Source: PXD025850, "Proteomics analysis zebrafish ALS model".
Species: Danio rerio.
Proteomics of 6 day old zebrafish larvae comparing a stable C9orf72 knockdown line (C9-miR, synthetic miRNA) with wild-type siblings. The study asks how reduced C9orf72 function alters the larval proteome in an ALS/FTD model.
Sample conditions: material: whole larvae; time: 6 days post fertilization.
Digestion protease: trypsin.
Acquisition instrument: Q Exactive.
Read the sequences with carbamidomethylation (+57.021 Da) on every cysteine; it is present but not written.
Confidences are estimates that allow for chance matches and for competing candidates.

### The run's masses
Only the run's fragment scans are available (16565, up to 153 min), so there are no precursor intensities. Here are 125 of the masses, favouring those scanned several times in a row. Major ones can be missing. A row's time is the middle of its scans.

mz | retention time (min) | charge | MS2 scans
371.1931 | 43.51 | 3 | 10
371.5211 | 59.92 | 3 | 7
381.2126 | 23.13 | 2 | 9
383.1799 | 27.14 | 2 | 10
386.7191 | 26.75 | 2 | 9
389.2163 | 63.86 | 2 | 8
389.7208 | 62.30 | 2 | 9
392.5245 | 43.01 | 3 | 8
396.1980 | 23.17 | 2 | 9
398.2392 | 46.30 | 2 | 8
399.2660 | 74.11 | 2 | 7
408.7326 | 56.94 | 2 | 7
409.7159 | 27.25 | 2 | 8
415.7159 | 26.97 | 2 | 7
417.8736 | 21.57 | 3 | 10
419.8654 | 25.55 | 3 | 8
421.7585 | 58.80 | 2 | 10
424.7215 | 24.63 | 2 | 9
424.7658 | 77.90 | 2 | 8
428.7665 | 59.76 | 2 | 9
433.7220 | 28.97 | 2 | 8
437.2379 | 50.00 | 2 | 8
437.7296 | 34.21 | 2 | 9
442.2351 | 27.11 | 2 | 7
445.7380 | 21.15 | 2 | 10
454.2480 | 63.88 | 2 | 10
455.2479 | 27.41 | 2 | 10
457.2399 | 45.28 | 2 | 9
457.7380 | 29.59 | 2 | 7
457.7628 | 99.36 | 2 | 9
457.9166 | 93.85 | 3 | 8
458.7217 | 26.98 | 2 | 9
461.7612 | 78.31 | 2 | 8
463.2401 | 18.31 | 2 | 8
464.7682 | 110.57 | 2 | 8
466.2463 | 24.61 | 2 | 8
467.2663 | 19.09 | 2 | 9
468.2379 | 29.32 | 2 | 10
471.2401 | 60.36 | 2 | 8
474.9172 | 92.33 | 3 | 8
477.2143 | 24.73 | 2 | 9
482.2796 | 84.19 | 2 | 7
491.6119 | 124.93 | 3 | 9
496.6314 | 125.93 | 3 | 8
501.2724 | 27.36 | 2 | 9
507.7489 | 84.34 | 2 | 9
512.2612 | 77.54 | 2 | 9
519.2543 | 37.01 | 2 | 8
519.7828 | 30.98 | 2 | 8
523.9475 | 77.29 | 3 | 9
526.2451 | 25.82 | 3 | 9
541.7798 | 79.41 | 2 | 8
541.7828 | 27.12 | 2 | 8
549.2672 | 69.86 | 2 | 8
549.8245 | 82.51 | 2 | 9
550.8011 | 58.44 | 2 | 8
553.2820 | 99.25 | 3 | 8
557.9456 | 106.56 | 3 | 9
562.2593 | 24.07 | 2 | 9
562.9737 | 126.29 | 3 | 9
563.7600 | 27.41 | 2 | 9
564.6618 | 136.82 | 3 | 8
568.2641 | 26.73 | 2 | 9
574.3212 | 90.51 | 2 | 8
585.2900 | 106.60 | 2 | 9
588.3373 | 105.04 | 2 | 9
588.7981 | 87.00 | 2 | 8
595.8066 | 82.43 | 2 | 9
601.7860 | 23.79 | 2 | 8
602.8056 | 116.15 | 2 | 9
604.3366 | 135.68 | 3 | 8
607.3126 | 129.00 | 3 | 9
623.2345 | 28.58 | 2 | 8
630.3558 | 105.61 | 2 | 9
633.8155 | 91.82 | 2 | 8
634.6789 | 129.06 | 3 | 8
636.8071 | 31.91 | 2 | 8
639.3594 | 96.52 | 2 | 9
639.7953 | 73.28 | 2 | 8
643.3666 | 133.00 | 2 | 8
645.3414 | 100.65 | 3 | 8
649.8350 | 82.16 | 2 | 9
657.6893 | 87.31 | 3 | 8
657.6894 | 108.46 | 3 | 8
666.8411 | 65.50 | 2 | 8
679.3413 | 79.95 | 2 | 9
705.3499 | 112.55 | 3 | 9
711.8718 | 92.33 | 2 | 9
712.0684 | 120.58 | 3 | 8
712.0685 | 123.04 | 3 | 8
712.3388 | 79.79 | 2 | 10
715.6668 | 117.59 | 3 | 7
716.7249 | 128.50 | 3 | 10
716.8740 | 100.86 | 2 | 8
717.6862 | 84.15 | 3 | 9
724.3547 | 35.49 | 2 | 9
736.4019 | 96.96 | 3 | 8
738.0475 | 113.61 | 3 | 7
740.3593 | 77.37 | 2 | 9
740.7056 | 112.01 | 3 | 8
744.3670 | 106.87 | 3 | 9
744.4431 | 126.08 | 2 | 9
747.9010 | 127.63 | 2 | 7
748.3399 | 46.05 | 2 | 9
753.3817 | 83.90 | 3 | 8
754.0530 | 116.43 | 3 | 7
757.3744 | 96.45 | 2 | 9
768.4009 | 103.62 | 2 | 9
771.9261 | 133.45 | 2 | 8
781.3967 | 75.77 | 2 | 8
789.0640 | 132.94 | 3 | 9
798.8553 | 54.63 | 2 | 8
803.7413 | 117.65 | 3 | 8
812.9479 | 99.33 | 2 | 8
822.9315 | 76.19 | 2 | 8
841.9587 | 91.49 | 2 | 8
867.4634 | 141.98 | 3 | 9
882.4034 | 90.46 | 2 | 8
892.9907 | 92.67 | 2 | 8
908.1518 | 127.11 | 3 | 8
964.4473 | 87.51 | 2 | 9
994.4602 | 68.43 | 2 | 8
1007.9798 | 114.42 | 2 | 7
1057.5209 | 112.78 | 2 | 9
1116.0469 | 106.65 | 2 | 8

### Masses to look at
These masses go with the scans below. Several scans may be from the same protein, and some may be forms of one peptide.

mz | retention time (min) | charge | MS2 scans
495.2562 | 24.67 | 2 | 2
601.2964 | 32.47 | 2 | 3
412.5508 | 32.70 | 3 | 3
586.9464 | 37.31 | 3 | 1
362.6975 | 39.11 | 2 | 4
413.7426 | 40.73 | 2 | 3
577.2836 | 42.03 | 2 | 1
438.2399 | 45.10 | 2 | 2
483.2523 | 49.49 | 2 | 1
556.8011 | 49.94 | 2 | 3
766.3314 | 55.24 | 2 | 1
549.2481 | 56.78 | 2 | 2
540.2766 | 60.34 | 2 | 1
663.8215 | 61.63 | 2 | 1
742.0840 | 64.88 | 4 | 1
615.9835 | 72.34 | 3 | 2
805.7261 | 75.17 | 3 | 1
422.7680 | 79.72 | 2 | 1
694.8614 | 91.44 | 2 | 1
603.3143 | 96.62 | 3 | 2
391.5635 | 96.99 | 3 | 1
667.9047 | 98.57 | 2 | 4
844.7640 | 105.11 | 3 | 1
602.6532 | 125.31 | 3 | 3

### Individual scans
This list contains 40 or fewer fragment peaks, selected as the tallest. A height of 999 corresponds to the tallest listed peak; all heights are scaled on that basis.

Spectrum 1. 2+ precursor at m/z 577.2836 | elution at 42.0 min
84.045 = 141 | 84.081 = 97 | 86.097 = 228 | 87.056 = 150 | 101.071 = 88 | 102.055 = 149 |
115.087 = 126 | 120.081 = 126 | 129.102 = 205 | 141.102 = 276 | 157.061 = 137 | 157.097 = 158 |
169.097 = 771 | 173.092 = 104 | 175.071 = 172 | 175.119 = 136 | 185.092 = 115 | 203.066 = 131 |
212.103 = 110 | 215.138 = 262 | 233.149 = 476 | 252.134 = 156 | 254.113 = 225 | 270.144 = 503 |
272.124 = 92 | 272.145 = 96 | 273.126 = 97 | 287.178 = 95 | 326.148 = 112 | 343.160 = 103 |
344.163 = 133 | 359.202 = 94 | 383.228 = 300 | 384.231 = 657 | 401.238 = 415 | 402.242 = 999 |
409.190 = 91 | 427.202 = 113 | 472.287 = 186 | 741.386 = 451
Interpretation: SPNNPGDISPR
Posterior probability: 99%
Lower-ranked matches: none found
Protein: 3-ketoacyl-CoA thiolase, peroxisomal (acaa1, Q6GQN6)
Peak annotations:
m/z 741.386: y7
m/z 86.097: imm. L/I
m/z 472.287: y4
m/z 157.097: a2
m/z 87.056: imm. N
m/z 175.119: y1
m/z 185.092: b2
m/z 359.202: y3

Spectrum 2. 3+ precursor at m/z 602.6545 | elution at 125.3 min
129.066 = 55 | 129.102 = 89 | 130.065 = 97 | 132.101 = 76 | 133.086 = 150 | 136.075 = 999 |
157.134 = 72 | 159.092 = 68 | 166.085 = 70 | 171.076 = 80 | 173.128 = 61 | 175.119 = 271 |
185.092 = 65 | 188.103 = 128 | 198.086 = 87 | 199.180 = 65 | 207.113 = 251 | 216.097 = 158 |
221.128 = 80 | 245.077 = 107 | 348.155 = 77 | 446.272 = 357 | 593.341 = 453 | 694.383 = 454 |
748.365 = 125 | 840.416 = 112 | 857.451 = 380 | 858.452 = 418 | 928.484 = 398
Interpretation: NTYTTALLAYTFSLAR
Posterior probability: 90%
Lower-ranked matches: none found
Protein: Alpha-2 macroglobulin-like protein (a2m2e, B8QSI4)
Peak annotations:
m/z 136.075: imm. Y
m/z 694.383: y6
m/z 593.341: y5
m/z 858.452: y7 isotope
m/z 928.484: y8
m/z 857.451: y7
m/z 446.272: y4
m/z 175.119: y1
m/z 216.097: b2
m/z 188.103: a2
m/z 748.365: b7-NH3
m/z 840.416: y7-NH3
m/z 198.086: b2-H2O

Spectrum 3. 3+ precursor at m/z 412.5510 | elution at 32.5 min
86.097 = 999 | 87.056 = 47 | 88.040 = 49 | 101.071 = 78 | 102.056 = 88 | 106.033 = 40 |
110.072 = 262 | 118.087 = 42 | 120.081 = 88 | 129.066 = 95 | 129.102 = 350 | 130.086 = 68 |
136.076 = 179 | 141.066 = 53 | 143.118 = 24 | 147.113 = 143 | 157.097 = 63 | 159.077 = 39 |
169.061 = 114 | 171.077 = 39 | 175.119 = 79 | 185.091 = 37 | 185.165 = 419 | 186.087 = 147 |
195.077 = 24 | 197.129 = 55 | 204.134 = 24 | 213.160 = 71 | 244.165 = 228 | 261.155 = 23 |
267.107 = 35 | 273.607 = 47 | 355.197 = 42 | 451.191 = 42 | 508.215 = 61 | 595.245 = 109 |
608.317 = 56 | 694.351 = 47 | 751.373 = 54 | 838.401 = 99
Interpretation: LVGQSGPSHEPK
Posterior probability: 99%
Lower-ranked matches: none found
Protein: Double-stranded RNA-specific adenosine deaminase isoform X1 (adar, A0AC58HHB6)
Peak annotations:
m/z 86.097: imm. L/I
m/z 185.165: a2
m/z 129.102: y1-H2O
m/z 110.072: imm. H
m/z 244.165: y2
m/z 186.087: int(GQ)
m/z 147.113: y1
m/z 838.401: y8
m/z 102.056: imm. E
m/z 101.071: imm. Q
m/z 213.160: b2
m/z 130.086: y1-NH3
m/z 157.097: int(VG)
m/z 751.373: y7
m/z 694.351: y6
m/z 355.197: y3-H2O
m/z 451.191: int(PSHE)
m/z 185.091: int(PS)
m/z 267.107: int(HE)

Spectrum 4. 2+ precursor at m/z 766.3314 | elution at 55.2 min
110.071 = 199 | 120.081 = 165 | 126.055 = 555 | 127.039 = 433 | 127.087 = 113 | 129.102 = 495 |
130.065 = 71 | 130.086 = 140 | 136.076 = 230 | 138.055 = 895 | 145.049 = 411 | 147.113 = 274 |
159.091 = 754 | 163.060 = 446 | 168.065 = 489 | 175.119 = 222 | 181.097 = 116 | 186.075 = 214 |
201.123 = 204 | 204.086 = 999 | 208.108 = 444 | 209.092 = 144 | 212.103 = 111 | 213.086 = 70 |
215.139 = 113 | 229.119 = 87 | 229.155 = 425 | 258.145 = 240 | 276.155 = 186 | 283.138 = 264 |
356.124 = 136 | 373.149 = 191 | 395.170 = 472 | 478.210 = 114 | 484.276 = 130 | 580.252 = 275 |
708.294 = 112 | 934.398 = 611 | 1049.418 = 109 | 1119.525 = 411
Interpretation: QPWADPEETSDEK
Posterior probability: 99%
Lower-ranked matches: none found
Protein: Vesicular glutamate transporter 2.2 (slc17a6a, Q5W8I7)
Peak annotations:
m/z 159.091: imm. W
m/z 934.398: y8
m/z 129.102: y1-H2O
m/z 395.170: b3-NH3
m/z 208.108: b2-H2O
m/z 580.252: b5-H2O
m/z 147.113: y1
m/z 258.145: y2-H2O
m/z 373.149: int(WAD)
m/z 276.155: y2
m/z 209.092: b2-NH3
m/z 130.086: y1-NH3
m/z 478.210: y4
m/z 708.294: y6
m/z 1049.418: y9

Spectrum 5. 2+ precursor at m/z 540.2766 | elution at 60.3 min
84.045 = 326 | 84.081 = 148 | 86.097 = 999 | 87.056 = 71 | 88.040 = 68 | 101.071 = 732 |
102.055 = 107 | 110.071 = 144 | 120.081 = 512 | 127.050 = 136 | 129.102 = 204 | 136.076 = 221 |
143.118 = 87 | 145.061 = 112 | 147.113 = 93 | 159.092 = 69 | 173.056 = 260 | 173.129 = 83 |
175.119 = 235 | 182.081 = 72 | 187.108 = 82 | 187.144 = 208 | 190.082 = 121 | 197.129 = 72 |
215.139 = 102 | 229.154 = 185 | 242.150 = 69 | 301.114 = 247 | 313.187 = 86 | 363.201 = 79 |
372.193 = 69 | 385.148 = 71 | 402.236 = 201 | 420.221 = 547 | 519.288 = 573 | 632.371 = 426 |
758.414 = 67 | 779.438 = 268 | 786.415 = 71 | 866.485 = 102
Interpretation: GDQFLVGTSR
Posterior probability: 99%
Lower-ranked matches: none found
Protein: Echinoderm microtubule-associated protein-like 4 isoform X1 (eml4, A0AC58H3P8)
Peak annotations:
m/z 86.097: imm. L/I
m/z 101.071: imm. Q
m/z 519.288: y5
m/z 420.221: y4
m/z 120.081: imm. F
m/z 632.371: y6
m/z 84.045: imm. Q-NH3
m/z 779.438: y7
m/z 173.056: b2
m/z 301.114: b3
m/z 175.119: y1
m/z 145.061: a2
m/z 363.201: y3
m/z 88.040: imm. D

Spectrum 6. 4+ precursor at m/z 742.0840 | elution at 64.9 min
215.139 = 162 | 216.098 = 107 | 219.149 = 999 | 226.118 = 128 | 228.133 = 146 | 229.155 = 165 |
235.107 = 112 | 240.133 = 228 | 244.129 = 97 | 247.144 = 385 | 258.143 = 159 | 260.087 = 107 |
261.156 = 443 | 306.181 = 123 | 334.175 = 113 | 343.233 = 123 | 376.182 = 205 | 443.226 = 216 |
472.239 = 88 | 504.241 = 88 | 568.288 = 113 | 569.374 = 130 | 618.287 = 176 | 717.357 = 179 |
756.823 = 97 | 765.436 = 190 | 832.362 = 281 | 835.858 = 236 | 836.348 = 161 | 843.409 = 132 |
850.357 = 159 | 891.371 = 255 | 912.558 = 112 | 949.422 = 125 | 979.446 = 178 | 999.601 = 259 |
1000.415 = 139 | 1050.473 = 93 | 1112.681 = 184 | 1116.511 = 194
Interpretation: VFSSDGSSTVTVQSAGDSHHFDVNQDNK
Posterior probability: 90%
Lower-ranked matches: none found
Protein: Alpha-2 macroglobulin-like protein (a2m2e, B8QSI4)
Peak annotations:
m/z 219.149: a2
m/z 261.156: y2
m/z 247.144: b2
m/z 891.371: y16-NH3++
m/z 835.858: y15++
m/z 376.182: y3
m/z 1116.511: y9
m/z 717.357: y6
m/z 979.446: y8
m/z 618.287: y5
m/z 850.357: b9-H2O
m/z 228.133: int(VQ)
m/z 949.422: y17++
m/z 306.181: a3
m/z 334.175: b3
m/z 235.107: int(FS)
m/z 216.098: int(QS)
m/z 260.087: int(SDG)
m/z 244.129: y2-NH3
m/z 756.823: y13++
m/z 1050.473: b11-H2O
m/z 504.241: y4

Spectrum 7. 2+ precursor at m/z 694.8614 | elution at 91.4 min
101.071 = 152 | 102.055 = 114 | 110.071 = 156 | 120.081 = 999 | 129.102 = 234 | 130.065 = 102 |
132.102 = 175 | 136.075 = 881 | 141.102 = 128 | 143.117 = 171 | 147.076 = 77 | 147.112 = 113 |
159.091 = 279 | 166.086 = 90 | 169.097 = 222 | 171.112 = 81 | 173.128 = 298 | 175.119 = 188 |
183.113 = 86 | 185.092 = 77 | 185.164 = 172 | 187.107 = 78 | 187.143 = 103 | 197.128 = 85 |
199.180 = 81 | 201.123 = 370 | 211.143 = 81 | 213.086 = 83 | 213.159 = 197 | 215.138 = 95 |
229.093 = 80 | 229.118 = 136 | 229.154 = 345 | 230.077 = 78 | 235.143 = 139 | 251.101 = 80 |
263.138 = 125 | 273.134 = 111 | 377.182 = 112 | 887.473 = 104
Interpretation: ISSDVDINLAWR
Posterior probability: 65%
Lower-ranked matches: none found
Protein: Microsomal triglyceride transfer protein large subunit (mttp, A0A0R4IVV0), if the peptide is right
Peak annotations:
m/z 201.123: b2
m/z 173.128: a2
m/z 159.091: imm. W
m/z 175.119: y1
m/z 887.473: y7
m/z 183.113: b2-H2O

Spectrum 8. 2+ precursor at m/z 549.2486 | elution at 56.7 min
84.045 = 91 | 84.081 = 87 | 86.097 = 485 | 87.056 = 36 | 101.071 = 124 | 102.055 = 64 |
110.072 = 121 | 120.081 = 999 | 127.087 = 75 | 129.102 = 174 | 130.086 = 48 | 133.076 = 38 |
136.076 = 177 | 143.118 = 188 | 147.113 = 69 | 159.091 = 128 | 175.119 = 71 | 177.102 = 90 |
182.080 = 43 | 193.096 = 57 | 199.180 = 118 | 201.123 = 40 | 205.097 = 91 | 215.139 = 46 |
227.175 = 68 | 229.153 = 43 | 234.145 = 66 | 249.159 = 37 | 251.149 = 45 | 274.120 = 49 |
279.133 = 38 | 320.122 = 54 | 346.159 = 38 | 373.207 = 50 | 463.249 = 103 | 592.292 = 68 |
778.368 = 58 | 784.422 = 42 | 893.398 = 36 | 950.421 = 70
Interpretation: FGDWETQSK
Posterior probability: 99%
Lower-ranked matches: none found
Protein: TAR DNA-binding protein 43 isoform X1 (tardbpb, A0AC58JQD8)
Peak annotations:
m/z 120.081: imm. F
m/z 129.102: y1-H2O
m/z 159.091: imm. W
m/z 101.071: imm. Q
m/z 463.249: y4
m/z 84.045: imm. E-H2O
m/z 205.097: b2
m/z 177.102: a2
m/z 84.081: imm. K-NH3
m/z 950.421: y8
m/z 147.113: y1
m/z 592.292: y5
m/z 234.145: y2
m/z 102.055: imm. E
m/z 778.368: y6
m/z 320.122: b3
m/z 130.086: y1-NH3
m/z 893.398: y7

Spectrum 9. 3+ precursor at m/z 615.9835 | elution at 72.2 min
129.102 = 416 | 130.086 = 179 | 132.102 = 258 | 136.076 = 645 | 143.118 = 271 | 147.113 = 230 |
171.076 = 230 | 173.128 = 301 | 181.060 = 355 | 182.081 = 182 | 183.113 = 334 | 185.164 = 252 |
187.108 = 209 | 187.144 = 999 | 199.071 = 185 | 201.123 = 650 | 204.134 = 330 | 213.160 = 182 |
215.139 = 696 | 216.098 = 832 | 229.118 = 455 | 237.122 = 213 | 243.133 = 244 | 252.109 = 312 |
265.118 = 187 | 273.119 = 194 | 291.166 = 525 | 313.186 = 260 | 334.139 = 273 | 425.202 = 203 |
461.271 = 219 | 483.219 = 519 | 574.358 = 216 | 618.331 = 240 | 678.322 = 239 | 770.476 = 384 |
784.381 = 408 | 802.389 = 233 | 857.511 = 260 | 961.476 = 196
Interpretation: SQETGFTTHSPVLGISGK
Posterior probability: 90%
Lower-ranked matches: none found
Protein: Microsomal triglyceride transfer protein large subunit (mttp, A0A0R4IVV0)
Peak annotations:
m/z 216.098: b2
m/z 291.166: y3
m/z 129.102: y1-H2O
m/z 770.476: y8
m/z 204.134: y2
m/z 857.511: y9
m/z 147.113: y1
m/z 461.271: y5
m/z 574.358: y6
m/z 187.108: y2-NH3
m/z 199.071: b2-NH3
m/z 130.086: y1-NH3

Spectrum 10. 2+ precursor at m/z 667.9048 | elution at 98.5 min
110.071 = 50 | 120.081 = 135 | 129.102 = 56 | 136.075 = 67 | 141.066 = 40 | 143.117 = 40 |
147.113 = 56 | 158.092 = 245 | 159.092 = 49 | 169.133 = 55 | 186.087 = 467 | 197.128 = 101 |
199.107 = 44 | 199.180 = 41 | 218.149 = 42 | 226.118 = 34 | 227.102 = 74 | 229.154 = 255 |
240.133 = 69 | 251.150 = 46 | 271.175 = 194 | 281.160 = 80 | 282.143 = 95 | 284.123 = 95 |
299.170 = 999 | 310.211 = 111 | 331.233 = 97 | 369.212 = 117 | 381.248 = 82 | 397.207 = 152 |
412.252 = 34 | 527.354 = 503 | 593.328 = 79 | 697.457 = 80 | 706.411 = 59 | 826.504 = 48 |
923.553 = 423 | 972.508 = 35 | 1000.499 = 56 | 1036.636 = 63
Interpretation: NALLPEGIPVLAK
Posterior probability: 99%
Lower-ranked matches: none found
Protein: Microsomal triglyceride transfer protein large subunit (mttp, A0A0R4IVV0)
Peak annotations:
m/z 299.170: b3
m/z 527.354: y5
m/z 186.087: b2
m/z 923.553: y9
m/z 158.092: a2
m/z 271.175: a3
m/z 397.207: int(LPEG)
m/z 310.211: int(IPV)
m/z 197.128: int(PV)
m/z 331.233: y3
m/z 284.123: int(PEG)
m/z 282.143: b3-NH3
m/z 381.248: int(PVLA)
m/z 697.457: y7
m/z 281.160: b3-H2O
m/z 593.328: int(PEGIPV)
m/z 227.102: int(PE)
m/z 1036.636: y10
m/z 147.113: y1
m/z 129.102: y1-H2O
m/z 169.133: int(PV-CO)
m/z 826.504: y8
m/z 199.107: int(PE-CO)
m/z 218.149: y2
m/z 412.252: b4

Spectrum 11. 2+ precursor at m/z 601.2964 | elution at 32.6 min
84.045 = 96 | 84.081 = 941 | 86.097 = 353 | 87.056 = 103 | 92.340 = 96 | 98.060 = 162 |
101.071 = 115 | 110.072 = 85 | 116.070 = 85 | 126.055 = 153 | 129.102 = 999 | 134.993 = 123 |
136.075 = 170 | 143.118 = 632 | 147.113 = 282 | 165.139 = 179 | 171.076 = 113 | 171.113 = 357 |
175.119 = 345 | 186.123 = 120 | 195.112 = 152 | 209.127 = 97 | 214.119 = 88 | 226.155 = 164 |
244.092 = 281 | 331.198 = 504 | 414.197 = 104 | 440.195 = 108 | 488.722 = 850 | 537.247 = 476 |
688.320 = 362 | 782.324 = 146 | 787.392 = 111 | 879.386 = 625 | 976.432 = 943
Interpretation: KPPPDEEYAR
Posterior probability: 99%
Lower-ranked matches: none found
Protein: Glutathione S-transferase, alpha tandem duplicate 1 isoform X1 (gsta.1, A0AC58H0S2)
Peak annotations:
m/z 976.432: y8
m/z 84.081: imm. K-NH3
m/z 488.722: y8++
m/z 879.386: y7
m/z 537.247: y9++
m/z 175.119: y1
m/z 136.075: imm. Y
m/z 226.155: b2
m/z 782.324: y6
m/z 440.195: y7++
m/z 209.127: b2-NH3
m/z 84.045: imm. E-H2O

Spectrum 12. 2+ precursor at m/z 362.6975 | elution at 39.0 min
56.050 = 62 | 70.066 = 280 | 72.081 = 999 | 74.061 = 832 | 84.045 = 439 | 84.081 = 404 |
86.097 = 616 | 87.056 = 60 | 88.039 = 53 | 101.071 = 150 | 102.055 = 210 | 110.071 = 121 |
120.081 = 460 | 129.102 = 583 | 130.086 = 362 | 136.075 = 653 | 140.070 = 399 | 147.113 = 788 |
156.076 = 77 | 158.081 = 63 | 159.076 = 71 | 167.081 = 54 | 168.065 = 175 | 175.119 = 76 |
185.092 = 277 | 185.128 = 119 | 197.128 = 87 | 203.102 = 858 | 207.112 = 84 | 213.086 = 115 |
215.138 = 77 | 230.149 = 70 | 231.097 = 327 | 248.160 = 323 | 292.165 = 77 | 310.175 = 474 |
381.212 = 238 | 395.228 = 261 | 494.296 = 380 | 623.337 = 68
Interpretation: none found

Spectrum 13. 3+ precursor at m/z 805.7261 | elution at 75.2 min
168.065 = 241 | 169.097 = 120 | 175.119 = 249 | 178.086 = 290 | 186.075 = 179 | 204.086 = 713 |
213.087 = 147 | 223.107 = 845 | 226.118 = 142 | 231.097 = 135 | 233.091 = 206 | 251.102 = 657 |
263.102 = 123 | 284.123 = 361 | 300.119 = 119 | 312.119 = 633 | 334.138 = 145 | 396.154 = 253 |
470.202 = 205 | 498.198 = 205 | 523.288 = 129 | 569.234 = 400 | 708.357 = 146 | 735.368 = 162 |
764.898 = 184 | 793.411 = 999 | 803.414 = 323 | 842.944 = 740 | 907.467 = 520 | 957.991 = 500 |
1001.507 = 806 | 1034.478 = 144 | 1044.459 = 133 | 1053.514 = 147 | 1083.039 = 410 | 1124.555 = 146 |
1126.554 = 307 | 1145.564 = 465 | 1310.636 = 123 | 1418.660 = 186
Interpretation: YSYSTEVGLNRPTGSPGGNVGFR
Posterior probability: 99%
Lower-ranked matches: none found
Protein: Microsomal triglyceride transfer protein large subunit (mttp, A0A0R4IVV0)
Peak annotations:
m/z 793.411: y16++
m/z 223.107: a2
m/z 1001.507: y20++
m/z 842.944: y17++
m/z 251.102: b2
m/z 907.467: y18++
m/z 957.991: y19++
m/z 1145.564: y12
m/z 1083.039: y21++
m/z 803.414: y8
m/z 1126.554: y22++
m/z 396.154: b3-H2O
m/z 175.119: y1
m/z 233.091: b2-H2O
m/z 764.898: y15++
m/z 213.087: int(TE-H2O)
m/z 708.357: y14++
m/z 231.097: int(TE)

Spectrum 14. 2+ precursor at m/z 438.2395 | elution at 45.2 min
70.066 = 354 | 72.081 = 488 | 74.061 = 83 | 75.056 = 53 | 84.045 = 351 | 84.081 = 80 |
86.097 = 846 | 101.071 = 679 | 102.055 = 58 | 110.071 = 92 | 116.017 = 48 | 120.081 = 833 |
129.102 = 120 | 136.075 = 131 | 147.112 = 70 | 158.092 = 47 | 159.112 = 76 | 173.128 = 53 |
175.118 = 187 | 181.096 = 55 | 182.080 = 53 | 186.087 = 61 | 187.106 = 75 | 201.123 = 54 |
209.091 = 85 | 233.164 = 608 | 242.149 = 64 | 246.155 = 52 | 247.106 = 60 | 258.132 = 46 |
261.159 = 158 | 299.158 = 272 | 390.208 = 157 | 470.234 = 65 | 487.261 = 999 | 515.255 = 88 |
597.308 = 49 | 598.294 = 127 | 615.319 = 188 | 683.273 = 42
Interpretation: FLQPGSAR
Posterior probability: 99%
Lower-ranked matches: none found
Protein: Glutathione S-transferase, alpha tandem duplicate 1 isoform X1 (gsta.1, A0AC58H0S2)
Peak annotations:
m/z 487.261: y5
m/z 86.097: imm. L/I
m/z 120.081: imm. F
m/z 101.071: imm. Q
m/z 233.164: a2
m/z 70.066: imm. P
m/z 84.045: imm. Q-NH3
m/z 299.158: y6-H2O++
m/z 615.319: y6
m/z 175.118: y1
m/z 261.159: b2
m/z 390.208: y4
m/z 598.294: y6-NH3
m/z 470.234: y5-NH3
m/z 242.149: int(LQ)
m/z 246.155: y2
m/z 597.308: y6-H2O
m/z 158.092: y1-NH3

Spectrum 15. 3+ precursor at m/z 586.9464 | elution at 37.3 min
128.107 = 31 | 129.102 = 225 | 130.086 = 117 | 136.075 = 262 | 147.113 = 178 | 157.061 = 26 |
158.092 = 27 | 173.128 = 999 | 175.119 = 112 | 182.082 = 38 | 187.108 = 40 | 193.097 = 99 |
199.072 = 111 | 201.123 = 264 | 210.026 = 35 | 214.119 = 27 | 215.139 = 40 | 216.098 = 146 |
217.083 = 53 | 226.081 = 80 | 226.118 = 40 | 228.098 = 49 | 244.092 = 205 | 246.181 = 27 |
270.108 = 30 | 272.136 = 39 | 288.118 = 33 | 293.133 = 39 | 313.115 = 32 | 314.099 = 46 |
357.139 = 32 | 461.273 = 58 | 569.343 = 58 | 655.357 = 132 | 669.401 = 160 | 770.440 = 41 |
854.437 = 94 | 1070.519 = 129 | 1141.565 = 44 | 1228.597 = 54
Interpretation: TVNESSASEAQGHSGAVK
Posterior probability: 99%
Lower-ranked matches: none found
Protein: Serine/threonine-protein phosphatase 4 regulatory subunit 2-A (ppp4r2a, F1QCN7)
Peak annotations:
m/z 173.128: a2
m/z 201.123: b2
m/z 129.102: y1-H2O
m/z 244.092: int(NE)
m/z 147.113: y1
m/z 216.098: int(SGA)
m/z 655.357: y7
m/z 1070.519: y11
m/z 130.086: y1-NH3
m/z 199.072: int(ES-H2O)
m/z 854.437: y9
m/z 226.081: int(NE-H2O)
m/z 461.273: y5
m/z 1228.597: y13
m/z 217.083: int(ES)
m/z 1141.565: y12
m/z 288.118: int(ASE)
m/z 270.108: int(ASE-H2O)
m/z 214.119: int(VN)
m/z 246.181: y2

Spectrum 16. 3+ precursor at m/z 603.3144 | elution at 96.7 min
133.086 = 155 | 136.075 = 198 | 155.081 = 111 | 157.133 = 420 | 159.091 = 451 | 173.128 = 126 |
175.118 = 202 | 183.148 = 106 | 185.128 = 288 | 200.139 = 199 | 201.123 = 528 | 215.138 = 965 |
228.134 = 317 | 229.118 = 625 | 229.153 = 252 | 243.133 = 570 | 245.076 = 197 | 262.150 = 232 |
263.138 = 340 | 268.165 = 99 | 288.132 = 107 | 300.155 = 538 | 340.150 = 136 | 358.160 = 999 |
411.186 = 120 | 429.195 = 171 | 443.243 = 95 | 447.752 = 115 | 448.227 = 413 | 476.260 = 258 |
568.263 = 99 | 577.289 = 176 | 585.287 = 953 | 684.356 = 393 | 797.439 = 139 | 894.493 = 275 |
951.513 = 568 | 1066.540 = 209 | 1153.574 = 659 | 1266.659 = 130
Interpretation: LEDLAISDGPLVHWSR
Posterior probability: 99%
Lower-ranked matches: none found
Protein: Alpha-2 macroglobulin-like protein (a2m2e, B8QSI4)
Peak annotations:
m/z 358.160: b3
m/z 215.138: a2
m/z 585.287: y4
m/z 1153.574: y10
m/z 229.118: int(DL)
m/z 243.133: b2
m/z 951.513: y8
m/z 300.155: int(DLA)
m/z 201.123: int(IS)
m/z 159.091: imm. W
m/z 157.133: int(LA-CO)
m/z 448.227: y3
m/z 684.356: y5
m/z 185.128: int(LA)
m/z 894.493: y7
m/z 476.260: y8++
m/z 262.150: y2
m/z 1066.540: y9
m/z 175.118: y1
m/z 245.076: int(ED)
m/z 577.289: y10++
m/z 429.195: int(EDLA)
m/z 797.439: y6
m/z 340.150: b3-H2O
m/z 1266.659: y11
m/z 173.128: int(IS-CO)
m/z 447.752: y7++
m/z 155.081: int(GP)
m/z 268.165: int(GPL)
m/z 568.263: y4-NH3

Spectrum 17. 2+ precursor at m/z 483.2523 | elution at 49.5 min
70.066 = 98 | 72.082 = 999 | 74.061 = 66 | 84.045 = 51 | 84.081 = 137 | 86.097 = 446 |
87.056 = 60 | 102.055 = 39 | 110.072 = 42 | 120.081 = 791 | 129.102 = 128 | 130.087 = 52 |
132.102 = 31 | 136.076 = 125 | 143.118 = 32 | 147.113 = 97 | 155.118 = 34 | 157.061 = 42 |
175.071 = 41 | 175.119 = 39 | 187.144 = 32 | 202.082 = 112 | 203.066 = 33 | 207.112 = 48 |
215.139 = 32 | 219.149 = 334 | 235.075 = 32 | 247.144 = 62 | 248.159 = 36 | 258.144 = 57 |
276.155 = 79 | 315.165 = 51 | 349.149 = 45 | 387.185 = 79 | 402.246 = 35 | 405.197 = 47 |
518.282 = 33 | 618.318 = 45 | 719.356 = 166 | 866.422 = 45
Interpretation: VFSNIEEK
Posterior probability: 99%
Lower-ranked matches: none found
Protein: Glutathione S-transferase, alpha tandem duplicate 1 isoform X1 (gsta.1, A0AC58H0S2)
Peak annotations:
m/z 72.082: imm. V
m/z 120.081: imm. F
m/z 86.097: imm. L/I
m/z 219.149: a2
m/z 719.356: y6
m/z 84.081: imm. K-NH3
m/z 129.102: y1-H2O
m/z 202.082: int(SN)
m/z 147.113: y1
m/z 387.185: y3-H2O
m/z 276.155: y2
m/z 247.144: b2
m/z 87.056: imm. N
m/z 258.144: y2-H2O
m/z 130.087: y1-NH3
m/z 84.045: imm. E-H2O
m/z 315.165: int(SNI)
m/z 405.197: y3
m/z 866.422: y7
m/z 349.149: int(FSN)
m/z 102.055: imm. E
m/z 518.282: y4

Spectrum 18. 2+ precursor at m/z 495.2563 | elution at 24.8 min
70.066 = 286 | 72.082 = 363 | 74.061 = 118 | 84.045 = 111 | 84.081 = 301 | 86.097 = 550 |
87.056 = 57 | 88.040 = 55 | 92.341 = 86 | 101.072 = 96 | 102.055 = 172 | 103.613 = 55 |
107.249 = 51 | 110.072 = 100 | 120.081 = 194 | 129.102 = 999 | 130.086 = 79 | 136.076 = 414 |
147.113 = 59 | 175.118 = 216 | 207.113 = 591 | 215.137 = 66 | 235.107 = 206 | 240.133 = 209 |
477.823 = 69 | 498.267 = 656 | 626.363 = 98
Interpretation: AYEKPPER
Posterior probability: 95%
Lower-ranked matches: none found
Protein: Interleukin enhancer-binding factor 2 homolog (ilf2, Q6NZ06)
Peak annotations:
m/z 498.267: y4
m/z 207.113: a2
m/z 136.076: imm. Y
m/z 84.081: imm. K-NH3
m/z 70.066: imm. P
m/z 175.118: y1
m/z 235.107: b2
m/z 102.055: imm. E
m/z 84.045: imm. E-H2O
m/z 626.363: y5

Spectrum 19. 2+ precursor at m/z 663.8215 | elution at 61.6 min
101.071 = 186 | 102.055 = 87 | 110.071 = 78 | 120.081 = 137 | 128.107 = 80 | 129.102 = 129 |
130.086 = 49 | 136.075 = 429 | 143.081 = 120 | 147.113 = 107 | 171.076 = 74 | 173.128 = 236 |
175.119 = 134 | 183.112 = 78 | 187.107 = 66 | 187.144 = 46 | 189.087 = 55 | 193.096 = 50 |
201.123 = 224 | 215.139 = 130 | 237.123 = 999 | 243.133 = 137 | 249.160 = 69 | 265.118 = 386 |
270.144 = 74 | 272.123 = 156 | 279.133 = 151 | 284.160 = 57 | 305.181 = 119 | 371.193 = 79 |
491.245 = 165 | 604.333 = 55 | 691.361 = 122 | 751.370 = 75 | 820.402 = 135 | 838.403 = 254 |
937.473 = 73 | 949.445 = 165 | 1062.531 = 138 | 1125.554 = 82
Interpretation: TYIEESIGESAK
Posterior probability: 90%
Lower-ranked matches: none found
Protein: Vesicular glutamate transporter 2.2 (slc17a6a, Q5W8I7)
Peak annotations:
m/z 237.123: a2
m/z 136.075: imm. Y
m/z 265.118: b2
m/z 201.123: y2-NH3
m/z 491.245: y5
m/z 949.445: y9
m/z 1062.531: y10
m/z 243.133: int(IE)
m/z 820.402: y8
m/z 215.139: int(IE-CO)
m/z 129.102: y1-H2O
m/z 691.361: y7
m/z 305.181: y3
m/z 147.113: y1
m/z 102.055: imm. E
m/z 604.333: y6
m/z 130.086: y1-NH3

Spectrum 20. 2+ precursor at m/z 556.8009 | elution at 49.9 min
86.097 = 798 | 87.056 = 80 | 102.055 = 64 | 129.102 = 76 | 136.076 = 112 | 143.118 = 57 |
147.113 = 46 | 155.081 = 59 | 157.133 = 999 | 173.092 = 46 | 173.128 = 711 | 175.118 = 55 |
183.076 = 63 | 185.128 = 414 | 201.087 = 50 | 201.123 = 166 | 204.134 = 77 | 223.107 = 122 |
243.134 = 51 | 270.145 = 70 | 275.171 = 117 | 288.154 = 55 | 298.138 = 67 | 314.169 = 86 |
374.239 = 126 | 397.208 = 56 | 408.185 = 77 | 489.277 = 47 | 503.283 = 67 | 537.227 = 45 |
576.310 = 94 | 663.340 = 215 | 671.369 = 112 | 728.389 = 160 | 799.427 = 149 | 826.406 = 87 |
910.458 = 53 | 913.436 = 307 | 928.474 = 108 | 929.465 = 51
Interpretation: AIEAGPAEVAGK
Posterior probability: 99%
Lower-ranked matches: none found
Protein: Microsomal triglyceride transfer protein large subunit (mttp, A0A0R4IVV0)
Peak annotations:
m/z 157.133: a2
m/z 86.097: imm. L/I
m/z 185.128: b2
m/z 728.389: y8
m/z 799.427: y9
m/z 374.239: y4
m/z 275.171: y3
m/z 671.369: y7
m/z 928.474: y10
m/z 314.169: b3
m/z 204.134: y2
m/z 129.102: y1-H2O
m/z 298.138: int(PAE)
m/z 503.283: y5
m/z 102.055: imm. E
m/z 183.076: int(EA-H2O)
m/z 155.081: int(GP)
m/z 397.208: int(PAEV)
m/z 910.458: y10-H2O
m/z 243.134: int(IE)
m/z 201.087: int(EA)
m/z 147.113: y1
m/z 173.092: int(EA-CO)

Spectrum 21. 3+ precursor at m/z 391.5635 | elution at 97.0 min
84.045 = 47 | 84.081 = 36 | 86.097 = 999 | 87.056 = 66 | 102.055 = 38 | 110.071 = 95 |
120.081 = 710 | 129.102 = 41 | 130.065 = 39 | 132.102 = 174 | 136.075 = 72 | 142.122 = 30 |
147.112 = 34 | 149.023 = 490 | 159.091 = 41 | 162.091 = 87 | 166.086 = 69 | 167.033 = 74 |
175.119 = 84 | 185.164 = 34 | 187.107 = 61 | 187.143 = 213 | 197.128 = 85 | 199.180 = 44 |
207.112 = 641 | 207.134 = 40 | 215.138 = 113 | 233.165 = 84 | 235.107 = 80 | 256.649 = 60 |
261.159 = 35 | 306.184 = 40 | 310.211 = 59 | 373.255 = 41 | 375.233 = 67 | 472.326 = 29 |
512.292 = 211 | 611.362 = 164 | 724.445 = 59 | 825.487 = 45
Interpretation: SFLTLVHSLR
Posterior probability: 99%
Lower-ranked matches: none found
Protein: Microsomal triglyceride transfer protein large subunit (mttp, A0A0R4IVV0)
Peak annotations:
m/z 86.097: imm. L/I
m/z 120.081: imm. F
m/z 207.112: a2
m/z 187.143: int(LT-CO)
m/z 512.292: y4
m/z 611.362: y5
m/z 215.138: int(LT)
m/z 110.071: imm. H
m/z 197.128: int(LT-H2O)
m/z 233.165: int(FL-CO)
m/z 175.119: y1
m/z 235.107: b2
m/z 375.233: y3
m/z 256.649: y4++
m/z 724.445: y6
m/z 825.487: y7
m/z 306.184: y5++
m/z 261.159: int(FL)

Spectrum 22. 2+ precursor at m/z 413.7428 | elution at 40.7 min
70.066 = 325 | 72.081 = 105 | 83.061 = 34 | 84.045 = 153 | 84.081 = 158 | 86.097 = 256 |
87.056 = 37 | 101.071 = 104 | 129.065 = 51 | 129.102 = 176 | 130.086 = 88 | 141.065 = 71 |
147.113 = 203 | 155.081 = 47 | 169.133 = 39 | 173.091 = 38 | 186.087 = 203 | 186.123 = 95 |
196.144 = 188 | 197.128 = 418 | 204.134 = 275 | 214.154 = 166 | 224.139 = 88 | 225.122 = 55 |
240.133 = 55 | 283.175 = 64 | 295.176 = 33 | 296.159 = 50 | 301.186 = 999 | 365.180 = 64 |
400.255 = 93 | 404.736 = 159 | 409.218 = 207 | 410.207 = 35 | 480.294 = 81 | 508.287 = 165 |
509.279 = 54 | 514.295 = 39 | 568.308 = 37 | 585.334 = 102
Interpretation: QLANVPGK
Posterior probability: 99%
Lower-ranked matches: none found
Protein: Alpha-2 macroglobulin-like protein (a2m2e, B8QSI4)
Peak annotations:
m/z 301.186: y3
m/z 197.128: int(VP)
m/z 70.066: imm. P
m/z 204.134: y2
m/z 86.097: imm. L/I
m/z 409.218: b4-H2O
m/z 186.087: int(AN)
m/z 147.113: y1
m/z 129.102: y1-H2O
m/z 214.154: a2
m/z 508.287: b5-H2O
m/z 404.736: precursor-H2O++
m/z 84.081: imm. K-NH3
m/z 84.045: imm. Q-NH3
m/z 72.081: imm. V
m/z 101.071: a1
m/z 585.334: y6
m/z 186.123: y2-H2O
m/z 400.255: y4
m/z 130.086: y1-NH3
m/z 224.139: b2-H2O
m/z 283.175: y3-H2O
m/z 225.122: b2-NH3
m/z 296.159: b3-NH3
m/z 155.081: int(PG)
m/z 169.133: int(VP-CO)
m/z 514.295: y5
m/z 568.308: y6-NH3
m/z 87.056: imm. N
m/z 410.207: b4-NH3
m/z 295.176: b3-H2O

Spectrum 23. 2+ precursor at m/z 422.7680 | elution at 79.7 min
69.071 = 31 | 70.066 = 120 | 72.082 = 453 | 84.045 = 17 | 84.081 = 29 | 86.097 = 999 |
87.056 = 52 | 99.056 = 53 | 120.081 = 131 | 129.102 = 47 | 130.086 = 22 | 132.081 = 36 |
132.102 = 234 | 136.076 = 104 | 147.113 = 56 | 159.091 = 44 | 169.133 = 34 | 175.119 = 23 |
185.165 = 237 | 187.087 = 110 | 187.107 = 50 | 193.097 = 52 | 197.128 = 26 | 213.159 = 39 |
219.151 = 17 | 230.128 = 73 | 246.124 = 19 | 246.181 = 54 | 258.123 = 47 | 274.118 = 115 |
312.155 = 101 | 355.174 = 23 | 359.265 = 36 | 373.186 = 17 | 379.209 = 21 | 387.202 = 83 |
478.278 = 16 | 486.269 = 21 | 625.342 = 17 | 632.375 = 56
Interpretation: IVSWLVK
Posterior probability: 85%
Lower-ranked matches: none found
Protein: Alpha-2 macroglobulin-like protein (a2m2e, B8QSI4)
Peak annotations:
m/z 86.097: imm. L/I
m/z 72.082: imm. V
m/z 185.165: a2
m/z 274.118: int(SW)
m/z 387.202: int(SWL)
m/z 632.375: y5
m/z 147.113: y1
m/z 246.181: y2
m/z 187.107: int(VS)
m/z 129.102: y1-H2O
m/z 159.091: imm. W
m/z 213.159: b2
m/z 359.265: y3
m/z 84.081: imm. K-NH3
m/z 355.174: int(VSW-H2O)
m/z 130.086: y1-NH3
m/z 486.269: b4
m/z 246.124: int(SW-CO)
m/z 373.186: int(VSW)

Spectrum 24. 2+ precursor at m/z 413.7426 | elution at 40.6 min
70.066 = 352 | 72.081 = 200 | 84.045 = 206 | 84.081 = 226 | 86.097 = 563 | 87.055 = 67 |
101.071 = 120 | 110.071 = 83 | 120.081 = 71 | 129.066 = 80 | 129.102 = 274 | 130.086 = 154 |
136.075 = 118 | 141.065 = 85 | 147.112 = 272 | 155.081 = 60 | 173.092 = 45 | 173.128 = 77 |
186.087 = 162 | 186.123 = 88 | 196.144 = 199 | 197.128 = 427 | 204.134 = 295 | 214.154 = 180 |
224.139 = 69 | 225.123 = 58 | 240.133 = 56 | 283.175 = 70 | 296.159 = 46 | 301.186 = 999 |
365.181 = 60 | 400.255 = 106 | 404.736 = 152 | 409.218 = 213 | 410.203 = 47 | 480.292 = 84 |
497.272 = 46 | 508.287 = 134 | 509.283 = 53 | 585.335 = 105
The same precursor as scan 22 and at about the same time. Shared peaks include that scan's y1, y2, y3, y4 and y6.
Interpretation: QLANVPGK
Posterior probability: 99%
Lower-ranked matches: none found
Protein: Alpha-2 macroglobulin-like protein (a2m2e, B8QSI4)
Peak annotations:
m/z 301.186: y3
m/z 86.097: imm. L/I
m/z 197.128: int(VP)
m/z 70.066: imm. P
m/z 204.134: y2
m/z 129.102: y1-H2O
m/z 147.112: y1
m/z 84.081: imm. K-NH3
m/z 409.218: b4-H2O
m/z 84.045: imm. Q-NH3
m/z 72.081: imm. V
m/z 214.154: a2
m/z 186.087: int(AN)
m/z 130.086: y1-NH3
m/z 404.736: precursor-H2O++
m/z 508.287: b5-H2O
m/z 101.071: a1
m/z 400.255: y4
m/z 585.335: y6
m/z 186.123: y2-H2O
m/z 283.175: y3-H2O
m/z 224.139: b2-H2O
m/z 87.055: imm. N
m/z 155.081: int(PG)
m/z 225.123: b2-NH3
m/z 410.203: b4-NH3
m/z 296.159: b3-NH3
m/z 497.272: y5-NH3

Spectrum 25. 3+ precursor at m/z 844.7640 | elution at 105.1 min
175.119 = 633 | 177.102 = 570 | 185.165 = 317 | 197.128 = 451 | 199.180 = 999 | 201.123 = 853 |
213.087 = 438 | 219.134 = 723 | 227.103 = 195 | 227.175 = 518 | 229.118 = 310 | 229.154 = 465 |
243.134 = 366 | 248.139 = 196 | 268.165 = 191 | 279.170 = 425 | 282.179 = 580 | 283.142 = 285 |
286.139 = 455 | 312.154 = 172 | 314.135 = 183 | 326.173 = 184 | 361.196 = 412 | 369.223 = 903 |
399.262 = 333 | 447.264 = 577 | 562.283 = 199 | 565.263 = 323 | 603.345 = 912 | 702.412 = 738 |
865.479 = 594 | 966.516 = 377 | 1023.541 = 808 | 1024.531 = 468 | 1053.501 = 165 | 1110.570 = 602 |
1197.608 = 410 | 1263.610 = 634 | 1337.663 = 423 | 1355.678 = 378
Interpretation: LLSGFTADTSALGTSSGTYVSLVER
Posterior probability: 90%
Lower-ranked matches: none found
Protein: Alpha-2 macroglobulin-like protein (a2m2e, B8QSI4)
Peak annotations:
m/z 199.180: a2
m/z 603.345: y5
m/z 1023.541: y9
m/z 702.412: y6
m/z 175.119: y1
m/z 1110.570: y10
m/z 865.479: y7
m/z 227.175: b2
m/z 1337.663: y13-H2O
m/z 1197.608: y11
m/z 1355.678: y13
m/z 966.516: y8
m/z 399.262: int(VSLV)

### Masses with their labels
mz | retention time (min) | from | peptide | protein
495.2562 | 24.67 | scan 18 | AYEKPPER | ilf2
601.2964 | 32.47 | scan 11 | KPPPDEEYAR | gsta.1
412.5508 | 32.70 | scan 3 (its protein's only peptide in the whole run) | LVGQSGPSHEPK | adar (rests on one peptide)
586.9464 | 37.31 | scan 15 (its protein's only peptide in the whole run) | TVNESSASEAQGHSGAVK | ppp4r2a (rests on one peptide)
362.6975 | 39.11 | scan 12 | unlabelled | -
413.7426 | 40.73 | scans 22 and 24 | QLANVPGK | a2m2e
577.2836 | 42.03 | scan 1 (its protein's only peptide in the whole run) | SPNNPGDISPR | acaa1 (rests on one peptide)
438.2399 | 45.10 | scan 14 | FLQPGSAR | gsta.1
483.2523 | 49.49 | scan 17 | VFSNIEEK | gsta.1
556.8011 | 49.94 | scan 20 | AIEAGPAEVAGK | mttp
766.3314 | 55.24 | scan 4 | QPWADPEETSDEK | slc17a6a
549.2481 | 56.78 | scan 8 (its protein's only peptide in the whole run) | FGDWETQSK | tardbpb (rests on one peptide)
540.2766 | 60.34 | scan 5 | GDQFLVGTSR | eml4
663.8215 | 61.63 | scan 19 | TYIEESIGESAK | slc17a6a
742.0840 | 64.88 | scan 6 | VFSSDGSSTVTVQSAGDSHHFDVNQDNK | a2m2e
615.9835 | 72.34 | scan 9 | SQETGFTTHSPVLGISGK | mttp
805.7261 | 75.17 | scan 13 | YSYSTEVGLNRPTGSPGGNVGFR | mttp
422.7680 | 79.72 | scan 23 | IVSWLVK | a2m2e
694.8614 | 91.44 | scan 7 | ISSDVDINLAWR (uncertain) | mttp, if the peptide is right
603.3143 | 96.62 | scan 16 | LEDLAISDGPLVHWSR | a2m2e
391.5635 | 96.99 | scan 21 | SFLTLVHSLR | mttp
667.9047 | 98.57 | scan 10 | NALLPEGIPVLAK | mttp
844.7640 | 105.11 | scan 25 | LLSGFTADTSALGTSSGTYVSLVER | a2m2e
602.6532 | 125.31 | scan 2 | NTYTTALLAYTFSLAR | a2m2e

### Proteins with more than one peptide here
- Scans 2, 6, 16, 22, 23, 24 and 25: 6 peptides of Alpha-2 macroglobulin-like protein (a2m2e, B8QSI4). These scans cover residues 1123-1138, 1150-1165, 1204-1210, 1238-1265, 1272-1279 and 1350-1374 of its 1442 residues.
- Scans 4 and 19: 2 peptides of Vesicular glutamate transporter 2.2 (slc17a6a, Q5W8I7). These scans cover residues 281-292 and 504-516 of its 587 residues.
- Scans 9, 10, 13, 20 and 21: 5 peptides of Microsomal triglyceride transfer protein large subunit (mttp, A0A0R4IVV0). These scans cover residues 34-56, 194-211, 258-269, 326-335 and 477-489 of its 884 residues. Scan 7 may belong here too.
- Scans 11, 14 and 17: 3 peptides of Glutathione S-transferase, alpha tandem duplicate 1 isoform X1 (gsta.1, A0AC58H0S2). These scans cover residues 129-136 and 204-221 of its 232 residues.